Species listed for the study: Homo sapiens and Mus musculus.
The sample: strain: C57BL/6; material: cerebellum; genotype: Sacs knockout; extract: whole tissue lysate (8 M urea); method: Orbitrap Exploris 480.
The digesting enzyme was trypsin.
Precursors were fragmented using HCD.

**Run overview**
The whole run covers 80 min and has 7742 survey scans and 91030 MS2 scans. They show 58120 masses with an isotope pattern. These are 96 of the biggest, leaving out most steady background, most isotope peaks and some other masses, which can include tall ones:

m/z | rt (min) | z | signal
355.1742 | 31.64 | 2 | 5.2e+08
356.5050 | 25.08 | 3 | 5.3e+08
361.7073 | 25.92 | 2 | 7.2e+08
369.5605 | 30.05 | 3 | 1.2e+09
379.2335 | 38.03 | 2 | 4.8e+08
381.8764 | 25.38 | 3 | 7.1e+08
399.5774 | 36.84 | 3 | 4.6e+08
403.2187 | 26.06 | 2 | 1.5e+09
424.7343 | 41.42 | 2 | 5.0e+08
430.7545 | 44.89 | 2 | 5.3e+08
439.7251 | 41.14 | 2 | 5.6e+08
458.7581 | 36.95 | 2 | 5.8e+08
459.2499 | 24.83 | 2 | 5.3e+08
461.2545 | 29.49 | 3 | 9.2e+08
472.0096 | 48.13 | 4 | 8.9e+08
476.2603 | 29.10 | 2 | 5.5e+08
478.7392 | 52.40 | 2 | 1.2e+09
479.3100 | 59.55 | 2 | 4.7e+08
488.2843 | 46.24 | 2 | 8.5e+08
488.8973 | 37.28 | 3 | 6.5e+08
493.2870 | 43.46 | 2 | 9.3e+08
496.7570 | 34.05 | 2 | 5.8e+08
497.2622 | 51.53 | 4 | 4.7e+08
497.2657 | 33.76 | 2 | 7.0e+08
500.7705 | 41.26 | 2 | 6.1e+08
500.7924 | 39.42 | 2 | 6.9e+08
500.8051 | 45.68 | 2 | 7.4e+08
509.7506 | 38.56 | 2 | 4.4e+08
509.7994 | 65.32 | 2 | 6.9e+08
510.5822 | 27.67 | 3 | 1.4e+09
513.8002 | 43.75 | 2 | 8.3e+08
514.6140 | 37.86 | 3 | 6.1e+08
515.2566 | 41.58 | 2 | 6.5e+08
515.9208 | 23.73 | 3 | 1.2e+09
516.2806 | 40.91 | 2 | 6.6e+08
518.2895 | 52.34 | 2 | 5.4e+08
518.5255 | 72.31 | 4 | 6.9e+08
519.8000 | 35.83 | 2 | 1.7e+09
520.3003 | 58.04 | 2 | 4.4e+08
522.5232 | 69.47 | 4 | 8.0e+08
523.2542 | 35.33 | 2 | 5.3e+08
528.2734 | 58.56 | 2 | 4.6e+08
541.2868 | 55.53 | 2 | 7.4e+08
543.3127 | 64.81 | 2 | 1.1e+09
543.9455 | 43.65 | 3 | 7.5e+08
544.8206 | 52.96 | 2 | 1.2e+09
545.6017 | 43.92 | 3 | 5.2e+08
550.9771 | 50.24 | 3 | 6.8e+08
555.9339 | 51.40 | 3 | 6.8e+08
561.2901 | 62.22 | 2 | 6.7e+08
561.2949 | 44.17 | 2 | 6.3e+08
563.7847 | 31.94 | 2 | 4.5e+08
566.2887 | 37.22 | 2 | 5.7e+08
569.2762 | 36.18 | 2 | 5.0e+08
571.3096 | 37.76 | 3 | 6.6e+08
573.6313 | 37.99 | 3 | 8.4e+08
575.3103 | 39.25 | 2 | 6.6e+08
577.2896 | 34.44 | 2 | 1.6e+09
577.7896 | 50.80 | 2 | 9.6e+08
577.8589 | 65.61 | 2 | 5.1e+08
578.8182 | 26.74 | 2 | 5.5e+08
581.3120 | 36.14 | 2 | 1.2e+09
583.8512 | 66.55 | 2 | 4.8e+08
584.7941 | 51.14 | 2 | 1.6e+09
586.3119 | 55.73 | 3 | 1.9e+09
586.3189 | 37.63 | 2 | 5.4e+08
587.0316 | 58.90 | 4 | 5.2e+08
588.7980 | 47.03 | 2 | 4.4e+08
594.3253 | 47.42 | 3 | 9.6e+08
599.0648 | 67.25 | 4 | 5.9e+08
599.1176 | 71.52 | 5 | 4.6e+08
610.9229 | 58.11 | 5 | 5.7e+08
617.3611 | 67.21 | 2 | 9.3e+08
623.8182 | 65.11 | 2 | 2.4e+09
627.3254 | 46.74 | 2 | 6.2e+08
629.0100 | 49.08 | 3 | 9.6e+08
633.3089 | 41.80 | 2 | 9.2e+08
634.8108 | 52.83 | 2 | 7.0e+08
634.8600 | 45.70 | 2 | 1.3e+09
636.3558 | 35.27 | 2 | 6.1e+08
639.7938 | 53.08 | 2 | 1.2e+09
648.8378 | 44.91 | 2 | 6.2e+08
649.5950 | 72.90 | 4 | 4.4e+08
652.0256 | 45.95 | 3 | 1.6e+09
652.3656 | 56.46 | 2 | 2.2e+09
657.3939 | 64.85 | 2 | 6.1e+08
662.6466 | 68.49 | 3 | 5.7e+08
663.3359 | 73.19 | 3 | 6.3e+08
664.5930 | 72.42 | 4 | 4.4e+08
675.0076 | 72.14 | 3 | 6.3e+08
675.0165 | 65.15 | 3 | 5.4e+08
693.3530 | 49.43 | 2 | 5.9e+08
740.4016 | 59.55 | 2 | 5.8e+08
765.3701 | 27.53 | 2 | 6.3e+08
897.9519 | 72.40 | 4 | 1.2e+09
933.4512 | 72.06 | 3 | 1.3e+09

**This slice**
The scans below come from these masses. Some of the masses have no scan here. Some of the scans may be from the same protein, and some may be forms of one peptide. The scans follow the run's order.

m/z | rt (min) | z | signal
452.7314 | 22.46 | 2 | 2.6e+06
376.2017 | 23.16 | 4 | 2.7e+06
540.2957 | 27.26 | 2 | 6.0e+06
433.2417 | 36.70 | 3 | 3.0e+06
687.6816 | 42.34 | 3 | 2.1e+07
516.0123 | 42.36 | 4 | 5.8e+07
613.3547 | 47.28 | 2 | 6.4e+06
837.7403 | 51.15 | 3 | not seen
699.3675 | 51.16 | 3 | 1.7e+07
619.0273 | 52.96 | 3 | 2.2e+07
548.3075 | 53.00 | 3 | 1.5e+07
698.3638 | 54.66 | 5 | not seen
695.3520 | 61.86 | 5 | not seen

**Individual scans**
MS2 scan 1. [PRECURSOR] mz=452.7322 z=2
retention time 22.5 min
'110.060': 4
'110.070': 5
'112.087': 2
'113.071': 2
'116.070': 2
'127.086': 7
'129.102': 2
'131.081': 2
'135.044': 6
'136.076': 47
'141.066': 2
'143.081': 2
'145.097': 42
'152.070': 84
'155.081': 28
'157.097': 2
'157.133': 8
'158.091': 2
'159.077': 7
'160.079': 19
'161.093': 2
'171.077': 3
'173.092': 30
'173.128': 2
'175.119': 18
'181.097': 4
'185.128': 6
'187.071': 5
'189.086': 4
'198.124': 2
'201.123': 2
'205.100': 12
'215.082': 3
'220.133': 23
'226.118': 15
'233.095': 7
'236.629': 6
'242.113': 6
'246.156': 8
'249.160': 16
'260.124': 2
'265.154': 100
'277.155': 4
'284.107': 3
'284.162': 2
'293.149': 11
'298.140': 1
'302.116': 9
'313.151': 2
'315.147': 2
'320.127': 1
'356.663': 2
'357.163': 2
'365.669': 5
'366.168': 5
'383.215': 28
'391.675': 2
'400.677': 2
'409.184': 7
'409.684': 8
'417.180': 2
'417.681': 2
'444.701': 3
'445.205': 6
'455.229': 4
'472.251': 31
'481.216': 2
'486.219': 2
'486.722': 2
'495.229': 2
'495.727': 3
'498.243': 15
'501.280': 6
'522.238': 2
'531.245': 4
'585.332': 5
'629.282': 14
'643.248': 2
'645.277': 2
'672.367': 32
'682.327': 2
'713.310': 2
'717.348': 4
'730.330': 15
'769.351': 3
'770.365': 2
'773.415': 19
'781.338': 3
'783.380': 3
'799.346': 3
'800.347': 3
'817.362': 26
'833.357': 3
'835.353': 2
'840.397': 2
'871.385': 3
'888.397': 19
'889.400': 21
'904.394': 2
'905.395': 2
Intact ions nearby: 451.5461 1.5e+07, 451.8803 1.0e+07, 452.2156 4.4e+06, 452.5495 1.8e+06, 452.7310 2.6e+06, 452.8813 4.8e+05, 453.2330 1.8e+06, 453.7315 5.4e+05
Proposed peptide: MTSLPAER
Confidence in the match: 99%
Interpreted peaks: {"y_1": 175.119, "y_4": 472.251, "y_4²⁺": 236.629, "y_5": 585.332, "y_6": 672.367, "y_7": 773.415, "b_2": 233.095, "b_3": 320.127, "y_1-NH3": 158.091, "y_4-NH3": 455.229, "b_2-H2O": 215.082, "b_3-H2O": 302.116, "a_2": 205.100, "immonium R-NH3": 112.087}
Likely interfering peptide: YLATASTM[Oxidation]DHAR, charge 3, m/z 451.55; its peaks: y_2 246.156, b_2 277.155, y_3 383.215, y_4 498.243, y_5 645.277, y_7 833.357, y_8 904.394

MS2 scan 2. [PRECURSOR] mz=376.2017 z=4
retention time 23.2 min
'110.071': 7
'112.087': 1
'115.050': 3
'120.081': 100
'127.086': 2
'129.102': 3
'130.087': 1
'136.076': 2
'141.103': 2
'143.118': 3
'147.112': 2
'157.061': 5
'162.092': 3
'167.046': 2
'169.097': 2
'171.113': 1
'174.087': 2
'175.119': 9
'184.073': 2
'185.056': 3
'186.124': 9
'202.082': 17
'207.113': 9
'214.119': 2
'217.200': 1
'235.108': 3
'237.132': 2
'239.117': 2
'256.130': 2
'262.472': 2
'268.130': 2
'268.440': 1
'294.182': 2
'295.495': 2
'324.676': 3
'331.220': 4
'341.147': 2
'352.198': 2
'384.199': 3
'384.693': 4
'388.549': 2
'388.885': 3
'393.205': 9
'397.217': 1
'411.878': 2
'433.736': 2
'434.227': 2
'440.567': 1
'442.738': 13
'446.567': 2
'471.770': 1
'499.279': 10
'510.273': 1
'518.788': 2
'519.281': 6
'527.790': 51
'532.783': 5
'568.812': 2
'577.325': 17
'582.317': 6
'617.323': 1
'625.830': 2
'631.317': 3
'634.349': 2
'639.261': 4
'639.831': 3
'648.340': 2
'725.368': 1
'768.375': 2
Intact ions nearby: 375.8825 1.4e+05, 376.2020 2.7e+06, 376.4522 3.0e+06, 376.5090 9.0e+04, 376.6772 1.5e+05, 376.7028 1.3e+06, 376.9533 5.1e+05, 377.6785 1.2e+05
Proposed peptide: FSNVGLVHTSERR
Confidence in the match: 99%
Interpreted peaks: {"y_1": 175.119, "y_2": 331.220, "y_5": 648.340, "y_5²⁺": 324.676, "y_6²⁺": 393.205, "y_6³⁺": 262.472, "y_7²⁺": 442.738, "y_7³⁺": 295.495, "y_8²⁺": 499.279, "y_9²⁺": 527.790, "y_9³⁺": 352.198, "y_10²⁺": 577.325, "y_11²⁺": 634.349, "b_2": 235.108, "y_5-NH3": 631.317, "y_6-NH3": 768.375, "y_6-H2O²⁺": 384.199, "y_6-NH3²⁺": 384.693, "y_7-H2O²⁺": 433.736, "y_7-NH3²⁺": 434.227, "y_9-H2O²⁺": 518.788, "y_9-NH3²⁺": 519.281, "y_10-NH3²⁺": 568.812, "y_11-NH3²⁺": 625.830, "a_2": 207.113, "GL-CO internal": 143.118, "GL internal": 171.113, "SN-CO internal": 174.087, "SN-H2O internal": 184.073, "NV-CO internal": 186.124, "SN internal": 202.082, "NV internal": 214.119, "immonium H": 110.071, "immonium R-NH3": 112.087, "immonium F": 120.081}

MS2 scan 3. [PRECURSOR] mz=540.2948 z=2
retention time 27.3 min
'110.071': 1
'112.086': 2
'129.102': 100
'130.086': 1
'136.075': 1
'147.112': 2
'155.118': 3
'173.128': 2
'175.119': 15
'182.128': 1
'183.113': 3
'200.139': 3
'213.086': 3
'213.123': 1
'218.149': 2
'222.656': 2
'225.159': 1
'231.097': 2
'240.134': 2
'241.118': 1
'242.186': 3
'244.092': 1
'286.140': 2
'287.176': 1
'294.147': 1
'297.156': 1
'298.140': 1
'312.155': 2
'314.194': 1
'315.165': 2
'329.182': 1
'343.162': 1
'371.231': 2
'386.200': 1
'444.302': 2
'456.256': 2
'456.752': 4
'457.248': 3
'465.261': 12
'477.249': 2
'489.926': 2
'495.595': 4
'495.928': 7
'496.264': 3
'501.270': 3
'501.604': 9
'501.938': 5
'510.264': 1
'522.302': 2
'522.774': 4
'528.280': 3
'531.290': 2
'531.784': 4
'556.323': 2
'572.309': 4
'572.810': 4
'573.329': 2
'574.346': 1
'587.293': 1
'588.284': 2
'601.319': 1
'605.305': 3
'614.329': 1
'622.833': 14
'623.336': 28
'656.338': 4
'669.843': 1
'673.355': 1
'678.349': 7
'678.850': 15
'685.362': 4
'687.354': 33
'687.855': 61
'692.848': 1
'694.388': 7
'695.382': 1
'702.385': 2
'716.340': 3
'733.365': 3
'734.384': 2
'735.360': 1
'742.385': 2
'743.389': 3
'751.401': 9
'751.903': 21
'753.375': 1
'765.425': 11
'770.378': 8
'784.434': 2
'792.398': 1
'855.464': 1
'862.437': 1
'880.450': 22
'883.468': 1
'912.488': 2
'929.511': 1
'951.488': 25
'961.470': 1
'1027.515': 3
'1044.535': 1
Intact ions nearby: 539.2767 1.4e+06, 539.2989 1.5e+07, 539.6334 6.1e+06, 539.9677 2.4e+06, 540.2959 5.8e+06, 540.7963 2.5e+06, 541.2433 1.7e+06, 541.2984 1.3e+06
Proposed peptide: KADAATSFLR
Confidence in the match: 99%
Interpreted peaks: {"y_1": 175.119, "y_4": 522.302, "y_6": 694.388, "y_7": 765.425, "y_8": 880.450, "y_9": 951.488, "b_2": 200.139, "b_3": 315.165, "b_4": 386.200, "y_8-H2O": 862.437, "b_2-H2O": 182.128, "b_2-NH3": 183.113, "b_3-H2O": 297.156, "b_3-NH3": 298.140, "parent-H2O²⁺": 531.290, "parent-NH3²⁺": 531.784, "immonium R-NH3": 112.086}
Likely interfering peptide: IKETVDQVEELRR, charge 3, m/z 538.96; its peaks: b_2 242.186, b_3 371.231, y_3 444.302, y_5 702.385, y_7 929.511, y_8 1044.535

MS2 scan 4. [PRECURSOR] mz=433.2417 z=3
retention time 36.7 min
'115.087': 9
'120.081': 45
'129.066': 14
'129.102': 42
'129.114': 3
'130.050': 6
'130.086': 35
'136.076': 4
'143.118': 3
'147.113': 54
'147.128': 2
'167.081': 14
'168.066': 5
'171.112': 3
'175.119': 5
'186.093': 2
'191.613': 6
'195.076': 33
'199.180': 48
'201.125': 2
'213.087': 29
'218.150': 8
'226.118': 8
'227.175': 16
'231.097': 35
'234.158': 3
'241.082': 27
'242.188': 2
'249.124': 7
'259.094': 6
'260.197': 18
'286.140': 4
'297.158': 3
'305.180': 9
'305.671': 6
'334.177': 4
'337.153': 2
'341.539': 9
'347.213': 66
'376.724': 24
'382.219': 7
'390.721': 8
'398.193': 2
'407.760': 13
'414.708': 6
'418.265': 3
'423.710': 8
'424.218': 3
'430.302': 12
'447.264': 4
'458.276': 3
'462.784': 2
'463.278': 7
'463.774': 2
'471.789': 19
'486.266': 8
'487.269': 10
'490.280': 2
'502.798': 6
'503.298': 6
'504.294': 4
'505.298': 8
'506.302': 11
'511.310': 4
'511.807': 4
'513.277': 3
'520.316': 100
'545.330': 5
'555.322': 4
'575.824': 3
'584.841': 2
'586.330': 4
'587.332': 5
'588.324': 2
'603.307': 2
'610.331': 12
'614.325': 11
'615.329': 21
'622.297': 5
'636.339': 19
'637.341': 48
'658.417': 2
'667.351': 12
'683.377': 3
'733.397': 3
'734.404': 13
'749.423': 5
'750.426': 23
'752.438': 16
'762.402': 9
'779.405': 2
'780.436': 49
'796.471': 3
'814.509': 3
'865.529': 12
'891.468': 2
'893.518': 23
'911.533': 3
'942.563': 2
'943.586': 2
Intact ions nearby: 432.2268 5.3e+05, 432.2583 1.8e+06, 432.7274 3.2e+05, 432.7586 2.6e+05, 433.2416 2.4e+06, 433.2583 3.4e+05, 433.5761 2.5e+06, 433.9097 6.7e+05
Proposed peptide: EEPQRLDGLLK
Confidence in the match: 99%
Interpreted peaks: {"y_1": 147.113, "y_2": 260.197, "y_4": 430.302, "y_5": 545.330, "y_6": 658.417, "y_7": 814.509, "y_7²⁺": 407.760, "y_8": 942.563, "y_8²⁺": 471.789, "y_9²⁺": 520.316, "y_9³⁺": 347.213, "y_10²⁺": 584.841, "b_2": 259.094, "y_1-H2O": 129.102, "y_1-NH3": 130.086, "y_2-H2O": 242.188, "y_8-H2O²⁺": 462.784, "y_8-NH3²⁺": 463.278, "y_9-H2O²⁺": 511.310, "y_9-NH3²⁺": 511.807, "y_10-H2O²⁺": 575.824, "b_2-H2O": 241.082, "b_5-H2O": 622.297, "a_2": 231.097, "LDG internal": 286.140, "PQR internal": 382.219, "QRLD internal": 513.277, "PQRLD internal": 610.331, "PQRLDG internal": 667.351, "immonium R": 129.114}
Likely interfering peptide: ILMSLSAK, charge 2, m/z 431.76; its peaks: y_2 218.150, b_2 227.175, y_3 305.180, y_4 418.265, y_5 505.298, y_6 636.339, y_7 749.423

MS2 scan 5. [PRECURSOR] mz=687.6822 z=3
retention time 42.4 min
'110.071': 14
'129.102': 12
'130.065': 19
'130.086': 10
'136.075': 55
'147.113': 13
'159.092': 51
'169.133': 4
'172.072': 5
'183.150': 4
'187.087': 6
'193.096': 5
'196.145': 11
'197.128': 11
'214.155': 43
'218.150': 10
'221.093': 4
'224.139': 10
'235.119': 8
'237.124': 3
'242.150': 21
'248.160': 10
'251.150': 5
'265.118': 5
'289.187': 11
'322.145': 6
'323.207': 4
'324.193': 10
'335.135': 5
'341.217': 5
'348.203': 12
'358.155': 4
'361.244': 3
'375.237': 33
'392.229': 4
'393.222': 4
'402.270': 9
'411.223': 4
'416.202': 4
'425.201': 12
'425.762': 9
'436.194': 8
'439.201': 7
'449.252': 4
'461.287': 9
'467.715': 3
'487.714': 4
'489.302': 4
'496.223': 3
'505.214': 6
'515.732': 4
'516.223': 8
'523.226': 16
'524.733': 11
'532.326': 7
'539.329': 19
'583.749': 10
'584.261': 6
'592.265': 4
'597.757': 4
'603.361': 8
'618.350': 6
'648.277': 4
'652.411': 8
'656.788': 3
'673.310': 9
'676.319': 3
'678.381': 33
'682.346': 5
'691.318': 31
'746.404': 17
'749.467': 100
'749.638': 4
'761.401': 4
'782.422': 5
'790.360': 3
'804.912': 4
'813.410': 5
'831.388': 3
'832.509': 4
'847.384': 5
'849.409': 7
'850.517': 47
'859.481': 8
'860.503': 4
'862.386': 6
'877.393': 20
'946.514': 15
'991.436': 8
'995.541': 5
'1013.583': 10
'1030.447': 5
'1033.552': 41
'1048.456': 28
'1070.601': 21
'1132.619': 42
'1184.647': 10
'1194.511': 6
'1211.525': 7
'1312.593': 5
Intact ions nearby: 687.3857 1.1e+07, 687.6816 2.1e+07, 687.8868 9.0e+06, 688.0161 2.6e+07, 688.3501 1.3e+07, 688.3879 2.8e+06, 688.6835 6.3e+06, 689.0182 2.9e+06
Proposed peptide: GGSPHSPAWNGYTPLHIAAK
Confidence in the match: 99%
Interpreted peaks: {"y_1": 147.113, "y_2": 218.150, "y_3": 289.187, "y_4": 402.270, "y_5": 539.329, "y_6": 652.411, "y_7": 749.467, "y_7²⁺": 375.237, "y_8": 850.517, "y_8²⁺": 425.762, "y_9": 1013.583, "y_10": 1070.601, "y_11": 1184.647, "b_5": 436.194, "b_6": 523.226, "b_8": 691.318, "b_9": 877.393, "b_9²⁺": 439.201, "b_10": 991.436, "b_10²⁺": 496.223, "b_11": 1048.456, "b_11²⁺": 524.733, "b_12": 1211.525, "b_13²⁺": 656.788, "y_1-H2O": 129.102, "y_1-NH3": 130.086, "y_8-H2O": 832.509, "y_14-NH3²⁺": 761.401, "y_15-NH3²⁺": 804.912, "b_6-H2O": 505.214, "b_8-H2O": 673.310, "b_10-NH3²⁺": 487.714, "b_11-H2O": 1030.447, "b_11-H2O²⁺": 515.732, "b_11-NH3²⁺": 516.223, "b_12-NH3²⁺": 597.757, "b_13-NH3²⁺": 648.277, "NG internal": 172.072, "GY-CO internal": 193.096, "GY internal": 221.093, "PH internal": 235.119, "YT-CO internal": 237.124, "LH internal": 251.150, "YT internal": 265.118, "NGY internal": 335.135, "PLH internal": 348.203, "HIAA internal": 393.222, "TPLH internal": 449.252, "PLHI internal": 461.287, "PLHIA internal": 532.326, "PLHIAA internal": 603.361, "PHSPAW internal": 676.319, "immonium H": 110.071, "immonium Y": 136.075, "immonium W": 159.092}
Likely interfering peptide: QIVSSIQEQITK, charge 2, m/z 687.39; its peaks: b_2 242.150, y_2 248.160, b_3 341.217, y_3 361.244, y_4 489.302, y_5 618.350, y_6 746.404, y_8 946.514, y_9 1033.552, y_10 1132.619

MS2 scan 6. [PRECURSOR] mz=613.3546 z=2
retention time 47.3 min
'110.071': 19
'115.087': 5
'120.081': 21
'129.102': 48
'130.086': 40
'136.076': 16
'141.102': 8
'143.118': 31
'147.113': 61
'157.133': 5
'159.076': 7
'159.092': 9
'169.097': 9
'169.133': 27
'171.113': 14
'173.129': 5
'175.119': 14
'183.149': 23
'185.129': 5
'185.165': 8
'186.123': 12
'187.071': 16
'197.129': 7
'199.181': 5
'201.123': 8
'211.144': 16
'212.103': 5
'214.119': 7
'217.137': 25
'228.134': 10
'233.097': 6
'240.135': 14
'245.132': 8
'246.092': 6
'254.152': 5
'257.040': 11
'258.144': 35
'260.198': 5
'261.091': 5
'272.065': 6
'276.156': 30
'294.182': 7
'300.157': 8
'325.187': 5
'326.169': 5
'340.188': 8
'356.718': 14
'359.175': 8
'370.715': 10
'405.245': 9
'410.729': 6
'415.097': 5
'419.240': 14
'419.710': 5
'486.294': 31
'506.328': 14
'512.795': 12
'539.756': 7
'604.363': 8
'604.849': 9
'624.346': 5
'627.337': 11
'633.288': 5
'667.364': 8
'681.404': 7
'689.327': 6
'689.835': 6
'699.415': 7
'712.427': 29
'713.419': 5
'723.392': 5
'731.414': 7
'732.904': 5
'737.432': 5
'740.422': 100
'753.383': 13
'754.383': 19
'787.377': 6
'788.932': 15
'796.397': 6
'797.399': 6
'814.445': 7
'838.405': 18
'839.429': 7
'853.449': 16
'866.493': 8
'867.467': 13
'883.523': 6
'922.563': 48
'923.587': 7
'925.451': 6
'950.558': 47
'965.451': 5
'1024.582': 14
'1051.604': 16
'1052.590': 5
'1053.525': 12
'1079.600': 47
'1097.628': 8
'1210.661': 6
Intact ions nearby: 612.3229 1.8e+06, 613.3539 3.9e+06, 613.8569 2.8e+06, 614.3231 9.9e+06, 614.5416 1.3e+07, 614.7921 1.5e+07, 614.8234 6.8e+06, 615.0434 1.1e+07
Proposed peptide: WRLNGLPIEK
Confidence in the match: 99%
Interpreted peaks: {"y_1": 147.113, "y_2": 276.156, "y_4": 486.294, "y_8": 883.523, "b_5": 627.337, "b_6": 740.422, "b_6²⁺": 370.715, "b_7²⁺": 419.240, "b_8": 950.558, "b_9": 1079.600, "y_1-H2O": 129.102, "y_1-NH3": 130.086, "y_2-H2O": 258.144, "y_8-NH3": 866.493, "b_6-NH3": 723.392, "b_7-NH3²⁺": 410.729, "a_6": 712.427, "a_8": 922.563, "a_9": 1051.604, "parent-NH3²⁺": 604.849, "PIE internal": 340.188, "immonium W": 159.092}

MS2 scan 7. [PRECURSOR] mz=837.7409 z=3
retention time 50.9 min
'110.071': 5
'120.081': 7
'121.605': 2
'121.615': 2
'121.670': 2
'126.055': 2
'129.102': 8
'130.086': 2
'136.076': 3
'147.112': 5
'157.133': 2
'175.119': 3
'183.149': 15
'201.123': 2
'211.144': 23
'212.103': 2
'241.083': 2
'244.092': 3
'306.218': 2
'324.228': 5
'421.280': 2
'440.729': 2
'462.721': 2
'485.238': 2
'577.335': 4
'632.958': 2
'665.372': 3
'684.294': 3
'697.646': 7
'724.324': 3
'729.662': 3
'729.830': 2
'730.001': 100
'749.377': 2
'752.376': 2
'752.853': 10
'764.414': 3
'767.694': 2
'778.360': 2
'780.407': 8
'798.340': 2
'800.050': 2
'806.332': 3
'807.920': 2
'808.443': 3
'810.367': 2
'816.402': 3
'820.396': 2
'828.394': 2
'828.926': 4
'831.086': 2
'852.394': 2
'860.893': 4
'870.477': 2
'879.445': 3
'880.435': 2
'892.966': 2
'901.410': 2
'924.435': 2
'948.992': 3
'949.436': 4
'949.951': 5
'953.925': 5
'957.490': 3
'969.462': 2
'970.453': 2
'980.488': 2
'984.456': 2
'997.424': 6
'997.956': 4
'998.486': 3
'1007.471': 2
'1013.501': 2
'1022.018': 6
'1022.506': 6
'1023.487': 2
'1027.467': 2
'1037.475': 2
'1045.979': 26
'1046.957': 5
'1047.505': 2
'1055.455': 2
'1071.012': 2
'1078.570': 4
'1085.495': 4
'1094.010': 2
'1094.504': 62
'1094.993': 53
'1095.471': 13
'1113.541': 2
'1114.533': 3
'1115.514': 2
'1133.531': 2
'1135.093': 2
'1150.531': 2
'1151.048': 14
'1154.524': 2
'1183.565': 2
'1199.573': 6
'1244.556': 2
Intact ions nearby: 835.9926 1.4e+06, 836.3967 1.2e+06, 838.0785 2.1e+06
Proposed peptide: IPLPPSWTDNPRDSGEGDTTSLR
Confidence in the match: 99%
Interpreted peaks: {"y_1": 175.119, "y_5": 577.335, "y_7": 749.377, "y_14²⁺": 752.853, "y_15²⁺": 810.367, "y_16²⁺": 860.893, "y_17²⁺": 953.925, "y_19²⁺": 1045.979, "y_20²⁺": 1094.504, "y_20³⁺": 730.001, "y_21²⁺": 1151.048, "y_21³⁺": 767.694, "y_22²⁺": 1199.573, "y_22³⁺": 800.050, "b_2": 211.144, "b_3": 324.228, "b_4": 421.280, "y_16-NH3²⁺": 852.394, "y_19-NH3²⁺": 1037.475, "y_20-H2O²⁺": 1085.495, "b_3-H2O": 306.218, "a_2": 183.149, "GEG internal": 244.092, "PPSWTD internal": 684.294}

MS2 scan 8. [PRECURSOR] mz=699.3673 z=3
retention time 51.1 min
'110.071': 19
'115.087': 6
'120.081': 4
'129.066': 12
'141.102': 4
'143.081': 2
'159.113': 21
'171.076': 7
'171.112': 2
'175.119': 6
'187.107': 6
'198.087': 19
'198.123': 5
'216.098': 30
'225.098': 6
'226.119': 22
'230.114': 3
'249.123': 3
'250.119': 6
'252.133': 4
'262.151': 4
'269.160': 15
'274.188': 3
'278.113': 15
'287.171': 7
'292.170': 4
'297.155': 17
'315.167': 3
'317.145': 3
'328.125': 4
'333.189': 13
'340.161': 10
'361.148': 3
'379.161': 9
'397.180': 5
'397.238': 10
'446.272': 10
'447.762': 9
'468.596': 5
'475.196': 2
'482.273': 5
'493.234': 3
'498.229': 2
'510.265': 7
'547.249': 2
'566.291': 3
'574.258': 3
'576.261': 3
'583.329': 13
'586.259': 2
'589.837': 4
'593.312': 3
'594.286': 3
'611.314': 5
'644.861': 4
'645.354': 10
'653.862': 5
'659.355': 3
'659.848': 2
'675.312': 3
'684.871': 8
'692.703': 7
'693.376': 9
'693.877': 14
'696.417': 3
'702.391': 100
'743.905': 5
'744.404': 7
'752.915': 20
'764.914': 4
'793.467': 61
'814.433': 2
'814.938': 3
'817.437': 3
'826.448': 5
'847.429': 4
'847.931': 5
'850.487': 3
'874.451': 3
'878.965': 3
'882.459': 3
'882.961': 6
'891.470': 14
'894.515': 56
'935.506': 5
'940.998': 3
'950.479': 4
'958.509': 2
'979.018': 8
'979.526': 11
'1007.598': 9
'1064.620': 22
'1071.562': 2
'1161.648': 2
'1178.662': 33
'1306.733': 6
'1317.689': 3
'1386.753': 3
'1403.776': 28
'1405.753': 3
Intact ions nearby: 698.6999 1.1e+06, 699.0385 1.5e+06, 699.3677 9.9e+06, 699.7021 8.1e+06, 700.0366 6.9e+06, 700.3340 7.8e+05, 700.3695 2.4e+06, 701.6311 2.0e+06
Proposed peptide: not identified

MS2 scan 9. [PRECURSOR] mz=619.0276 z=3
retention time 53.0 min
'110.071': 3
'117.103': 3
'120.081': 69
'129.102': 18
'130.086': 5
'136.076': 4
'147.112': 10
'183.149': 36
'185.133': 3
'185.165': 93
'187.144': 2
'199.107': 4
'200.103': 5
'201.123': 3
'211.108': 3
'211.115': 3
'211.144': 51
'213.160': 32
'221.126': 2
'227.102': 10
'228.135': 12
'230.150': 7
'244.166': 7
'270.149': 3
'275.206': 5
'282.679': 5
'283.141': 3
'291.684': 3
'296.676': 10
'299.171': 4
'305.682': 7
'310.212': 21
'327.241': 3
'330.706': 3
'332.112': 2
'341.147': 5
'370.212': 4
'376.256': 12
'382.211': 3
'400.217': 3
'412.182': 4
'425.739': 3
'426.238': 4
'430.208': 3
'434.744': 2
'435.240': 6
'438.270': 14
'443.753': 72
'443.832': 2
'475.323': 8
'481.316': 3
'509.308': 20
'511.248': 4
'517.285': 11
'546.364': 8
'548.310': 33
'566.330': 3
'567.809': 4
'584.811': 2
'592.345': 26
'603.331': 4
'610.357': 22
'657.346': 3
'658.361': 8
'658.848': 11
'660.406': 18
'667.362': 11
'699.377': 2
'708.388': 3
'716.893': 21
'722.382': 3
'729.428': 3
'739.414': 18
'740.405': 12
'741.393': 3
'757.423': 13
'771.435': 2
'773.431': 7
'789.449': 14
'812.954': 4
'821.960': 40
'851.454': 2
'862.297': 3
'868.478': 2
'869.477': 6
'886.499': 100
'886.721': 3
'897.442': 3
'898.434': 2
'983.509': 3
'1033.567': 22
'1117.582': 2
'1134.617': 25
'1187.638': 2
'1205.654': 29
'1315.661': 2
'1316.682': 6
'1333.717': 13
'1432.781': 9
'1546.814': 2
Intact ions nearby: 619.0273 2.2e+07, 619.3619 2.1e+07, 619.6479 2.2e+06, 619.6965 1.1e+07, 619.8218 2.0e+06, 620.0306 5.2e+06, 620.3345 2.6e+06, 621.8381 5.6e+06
Proposed peptide: LVPLVQATFPENAVTKK
Confidence in the match: 99%
Interpreted peaks: {"y_1": 147.112, "y_2": 275.206, "y_3": 376.256, "y_4": 475.323, "y_5": 546.364, "y_6": 660.406, "y_6²⁺": 330.706, "y_7": 789.449, "y_8": 886.499, "y_8²⁺": 443.753, "y_9": 1033.567, "y_9²⁺": 517.285, "y_10": 1134.617, "y_10²⁺": 567.809, "y_11": 1205.654, "y_11²⁺": 603.331, "y_12": 1333.717, "y_12²⁺": 667.362, "y_13": 1432.781, "y_13²⁺": 716.893, "y_14²⁺": 773.431, "y_15²⁺": 821.960, "y_15³⁺": 548.310, "b_2": 213.160, "b_3": 310.212, "y_1-H2O": 129.102, "y_1-NH3": 130.086, "y_7-H2O": 771.435, "y_8-H2O": 868.478, "y_8-NH3": 869.477, "y_8-H2O²⁺": 434.744, "y_8-NH3²⁺": 435.240, "y_10-NH3": 1117.582, "y_11-H2O": 1187.638, "y_12-NH3": 1316.682, "y_12-H2O²⁺": 658.361, "y_12-NH3²⁺": 658.848, "y_13-NH3²⁺": 708.388, "y_15-H2O²⁺": 812.954, "a_2": 185.165, "PL-CO internal": 183.149, "PE-CO internal": 199.107, "QA internal": 200.103, "VT internal": 201.123, "PL internal": 211.144, "PE internal": 227.102, "VQ internal": 228.135, "TK internal": 230.150, "VQA internal": 299.171, "PEN internal": 341.147, "VQAT internal": 400.217, "PENA internal": 412.182, "PLVQ internal": 438.270, "PLVQA internal": 509.308, "PENAV internal": 511.248, "PLVQAT internal": 610.357, "immonium F": 120.081}

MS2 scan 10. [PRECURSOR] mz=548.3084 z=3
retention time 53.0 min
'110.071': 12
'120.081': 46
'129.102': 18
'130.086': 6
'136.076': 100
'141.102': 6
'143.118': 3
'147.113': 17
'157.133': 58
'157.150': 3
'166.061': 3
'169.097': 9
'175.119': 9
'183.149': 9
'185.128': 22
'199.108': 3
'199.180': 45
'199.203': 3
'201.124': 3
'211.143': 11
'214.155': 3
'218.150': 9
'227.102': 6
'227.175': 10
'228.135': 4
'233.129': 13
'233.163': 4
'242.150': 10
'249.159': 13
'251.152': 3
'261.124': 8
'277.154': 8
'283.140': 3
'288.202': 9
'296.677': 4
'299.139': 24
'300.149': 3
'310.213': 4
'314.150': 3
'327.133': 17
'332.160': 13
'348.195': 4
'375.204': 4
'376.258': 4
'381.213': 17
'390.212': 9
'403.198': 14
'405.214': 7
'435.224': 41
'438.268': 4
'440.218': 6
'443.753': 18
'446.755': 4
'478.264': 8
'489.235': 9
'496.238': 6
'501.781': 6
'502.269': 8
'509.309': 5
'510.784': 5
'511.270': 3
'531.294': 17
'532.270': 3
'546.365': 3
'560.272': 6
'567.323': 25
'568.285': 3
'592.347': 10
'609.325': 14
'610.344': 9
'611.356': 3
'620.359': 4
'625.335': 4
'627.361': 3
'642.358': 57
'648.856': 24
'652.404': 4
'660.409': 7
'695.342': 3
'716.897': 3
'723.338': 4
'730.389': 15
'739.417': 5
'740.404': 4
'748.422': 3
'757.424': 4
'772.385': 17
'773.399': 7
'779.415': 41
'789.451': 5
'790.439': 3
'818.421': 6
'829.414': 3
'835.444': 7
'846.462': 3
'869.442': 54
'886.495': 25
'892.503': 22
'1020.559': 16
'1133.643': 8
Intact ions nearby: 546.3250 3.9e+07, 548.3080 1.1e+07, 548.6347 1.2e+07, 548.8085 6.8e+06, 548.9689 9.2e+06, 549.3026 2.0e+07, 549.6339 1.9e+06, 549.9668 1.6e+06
Against scan 9, this peptide measures about 212.16 Da lighter. The peaks in common include scan 9's y_1, y_3, y_5, y_6, y_7, y_8, y_8²⁺ and y_13²⁺.
Proposed peptide: PLVQATFPENAVTKK
Confidence in the match: 99%
Interpreted peaks: {"y_1": 147.113, "y_3": 376.258, "y_5": 546.365, "y_6": 660.409, "y_7": 789.451, "y_8": 886.495, "y_8²⁺": 443.753, "y_13²⁺": 716.897, "y_13³⁺": 478.264, "b_2": 211.143, "b_3": 310.213, "b_4": 438.268, "b_5": 509.309, "b_6": 610.344, "b_7": 757.424, "y_1-H2O": 129.102, "y_1-NH3": 130.086, "b_6-H2O": 592.347, "b_7-H2O": 739.417, "b_7-NH3": 740.404, "a_2": 183.149, "immonium F": 120.081}

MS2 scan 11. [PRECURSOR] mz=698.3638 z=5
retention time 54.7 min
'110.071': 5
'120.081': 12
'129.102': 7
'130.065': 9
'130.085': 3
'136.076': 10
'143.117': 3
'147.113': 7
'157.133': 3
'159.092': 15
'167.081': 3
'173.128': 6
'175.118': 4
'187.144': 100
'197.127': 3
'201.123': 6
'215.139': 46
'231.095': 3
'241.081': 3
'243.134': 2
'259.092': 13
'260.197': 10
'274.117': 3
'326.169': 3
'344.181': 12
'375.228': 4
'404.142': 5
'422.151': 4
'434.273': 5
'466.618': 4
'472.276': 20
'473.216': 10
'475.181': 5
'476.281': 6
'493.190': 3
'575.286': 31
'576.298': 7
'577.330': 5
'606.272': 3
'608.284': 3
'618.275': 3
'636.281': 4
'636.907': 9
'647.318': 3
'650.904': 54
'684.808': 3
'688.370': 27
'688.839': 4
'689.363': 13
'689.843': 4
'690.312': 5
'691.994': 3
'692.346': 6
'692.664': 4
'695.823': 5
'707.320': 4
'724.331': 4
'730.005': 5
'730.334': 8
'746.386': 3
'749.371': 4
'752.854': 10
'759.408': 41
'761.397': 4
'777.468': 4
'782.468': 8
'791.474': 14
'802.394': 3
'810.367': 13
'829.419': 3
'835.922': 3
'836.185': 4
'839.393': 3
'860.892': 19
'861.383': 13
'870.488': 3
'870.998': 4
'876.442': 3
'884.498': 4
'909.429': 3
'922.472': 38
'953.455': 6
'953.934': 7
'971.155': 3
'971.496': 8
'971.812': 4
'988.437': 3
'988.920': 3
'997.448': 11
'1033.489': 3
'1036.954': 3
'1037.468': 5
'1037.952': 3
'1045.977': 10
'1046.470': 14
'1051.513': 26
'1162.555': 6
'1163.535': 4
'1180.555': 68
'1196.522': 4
Compared with scan 7, this peptide measures about 976.58 Da heavier. The peaks in common include that scan's y_5, y_7, y_14²⁺, y_15²⁺, y_16²⁺, y_17²⁺, y_19²⁺ and y_20³⁺.
Proposed peptide: FHRPIGLRIPLPPSWTDNPRDSGEGDTTSLR
Confidence in the match: 90%
Interpreted peaks: {"y_1": 175.118, "y_4": 476.281, "y_5": 577.330, "y_6": 692.346, "y_7": 749.371, "y_13²⁺": 695.823, "y_14²⁺": 752.854, "y_15²⁺": 810.367, "y_16²⁺": 860.892, "y_17²⁺": 953.934, "y_17³⁺": 636.281, "y_18²⁺": 997.448, "y_19²⁺": 1045.977, "y_20³⁺": 730.005, "b_11²⁺": 650.904, "b_11³⁺": 434.273, "b_12³⁺": 466.618, "b_14²⁺": 791.474, "b_15²⁺": 884.498, "b_26³⁺": 971.155, "y_8-NH3": 861.383, "y_18-H2O²⁺": 988.437, "y_18-NH3²⁺": 988.920, "y_19-H2O²⁺": 1036.954, "y_19-NH3²⁺": 1037.468, "b_14-H2O²⁺": 782.468, "immonium H": 110.071, "immonium F": 120.081, "immonium W": 159.092, "y_20³⁺ 13C": 730.334, "b_26³⁺ 13C": 971.496, "y_19²⁺ 13C": 1046.470}

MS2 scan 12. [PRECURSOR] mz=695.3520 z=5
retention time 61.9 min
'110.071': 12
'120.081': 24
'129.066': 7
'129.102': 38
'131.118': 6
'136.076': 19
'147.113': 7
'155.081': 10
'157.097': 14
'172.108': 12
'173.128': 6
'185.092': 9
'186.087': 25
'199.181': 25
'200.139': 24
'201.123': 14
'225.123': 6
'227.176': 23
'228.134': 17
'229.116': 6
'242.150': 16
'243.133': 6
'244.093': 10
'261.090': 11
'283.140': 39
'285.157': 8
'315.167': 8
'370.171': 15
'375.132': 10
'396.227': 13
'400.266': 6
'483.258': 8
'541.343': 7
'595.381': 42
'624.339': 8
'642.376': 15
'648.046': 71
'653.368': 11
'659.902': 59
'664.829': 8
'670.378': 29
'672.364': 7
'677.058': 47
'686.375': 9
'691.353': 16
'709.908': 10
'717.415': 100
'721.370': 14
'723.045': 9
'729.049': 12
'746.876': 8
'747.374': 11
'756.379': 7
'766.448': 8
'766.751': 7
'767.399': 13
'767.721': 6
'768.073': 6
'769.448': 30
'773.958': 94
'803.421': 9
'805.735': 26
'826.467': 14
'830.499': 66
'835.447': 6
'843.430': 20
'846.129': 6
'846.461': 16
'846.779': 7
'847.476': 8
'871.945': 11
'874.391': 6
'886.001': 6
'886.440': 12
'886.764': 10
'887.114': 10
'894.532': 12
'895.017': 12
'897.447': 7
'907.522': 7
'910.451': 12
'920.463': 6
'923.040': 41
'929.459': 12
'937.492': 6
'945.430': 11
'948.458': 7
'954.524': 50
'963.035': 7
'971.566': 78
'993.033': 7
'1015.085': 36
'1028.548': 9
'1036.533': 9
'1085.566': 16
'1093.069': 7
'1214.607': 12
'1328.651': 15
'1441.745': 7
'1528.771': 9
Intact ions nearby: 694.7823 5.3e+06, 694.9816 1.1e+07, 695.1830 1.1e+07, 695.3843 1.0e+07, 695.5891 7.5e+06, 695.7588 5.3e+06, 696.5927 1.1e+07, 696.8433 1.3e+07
Proposed peptide: LLLQYNAEIDDITLDHLTPLHVAAHC[Carbamidomethyl]GHHR
Confidence in the match: 90%
Interpreted peaks: {"y_3²⁺": 225.123, "y_7": 874.391, "y_8": 945.430, "y_13²⁺": 746.876, "y_14²⁺": 803.421, "y_15²⁺": 871.945, "y_16²⁺": 929.459, "y_18²⁺": 1036.533, "y_18³⁺": 691.353, "y_19²⁺": 1093.069, "y_19³⁺": 729.049, "y_20³⁺": 767.399, "y_21³⁺": 805.735, "y_22³⁺": 843.430, "y_23³⁺": 886.440, "b_2": 227.176, "y_16-H2O²⁺": 920.463, "a_2": 199.181, "immonium H": 110.071, "immonium Y": 136.076, "y_13²⁺ 13C": 747.374}
Likely interfering peptide: KIGELEVGQMENISPGQIIDEPIRPVNIPRK, charge 5, m/z 694.78; its peaks: y_1 147.113, y_3 400.266, b_6 670.378, b_7 769.448, b_8 826.467, b_10 1085.566, b_13 1441.745, b_14 1528.771

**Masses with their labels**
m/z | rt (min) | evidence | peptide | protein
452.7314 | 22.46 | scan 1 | MTSLPAER | Nmt1
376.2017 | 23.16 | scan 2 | FSNVGLVHTSERR | Srcin1
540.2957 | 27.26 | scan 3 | KADAATSFLR | Ank1
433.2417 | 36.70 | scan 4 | EEPQRLDGLLK | Srcin1
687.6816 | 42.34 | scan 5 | GGSPHSPAWNGYTPLHIAAK | Ank1
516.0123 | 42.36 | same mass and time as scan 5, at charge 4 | GGSPHSPAWNGYTPLHIAAK | Ank1
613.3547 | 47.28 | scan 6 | WRLNGLPIEK | Chl1
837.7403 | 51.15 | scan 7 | IPLPPSWTDNPRDSGEGDTTSLR | Ank1
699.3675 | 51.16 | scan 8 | not assigned | -
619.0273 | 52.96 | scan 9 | LVPLVQATFPENAVTKK | Ank1
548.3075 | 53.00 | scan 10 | PLVQATFPENAVTKK | Ank1
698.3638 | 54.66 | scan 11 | FHRPIGLRIPLPPSWTDNPRDSGEGDTTSLR | Ank1
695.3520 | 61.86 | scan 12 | LLLQYNAEIDDITLDHLTPLHVAAHC[Carbamidomethyl]GHHR | Ank1

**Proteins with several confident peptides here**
- Scans 2 and 4: 2 peptides of SRC kinase signaling inhibitor 1 (Srcin1, Q9QWI6). These scans cover residues 78-90 and 870-880 of its 1250 residues.
- Scans 3, 5, 7, 9, 10, 11 and 12: 7 peptides of Ankyrin-1 (Ank1, Q02357). These scans cover residues 5-14, 319-348, 588-607, 1083-1099 and 1137-1167 of its 1862 residues.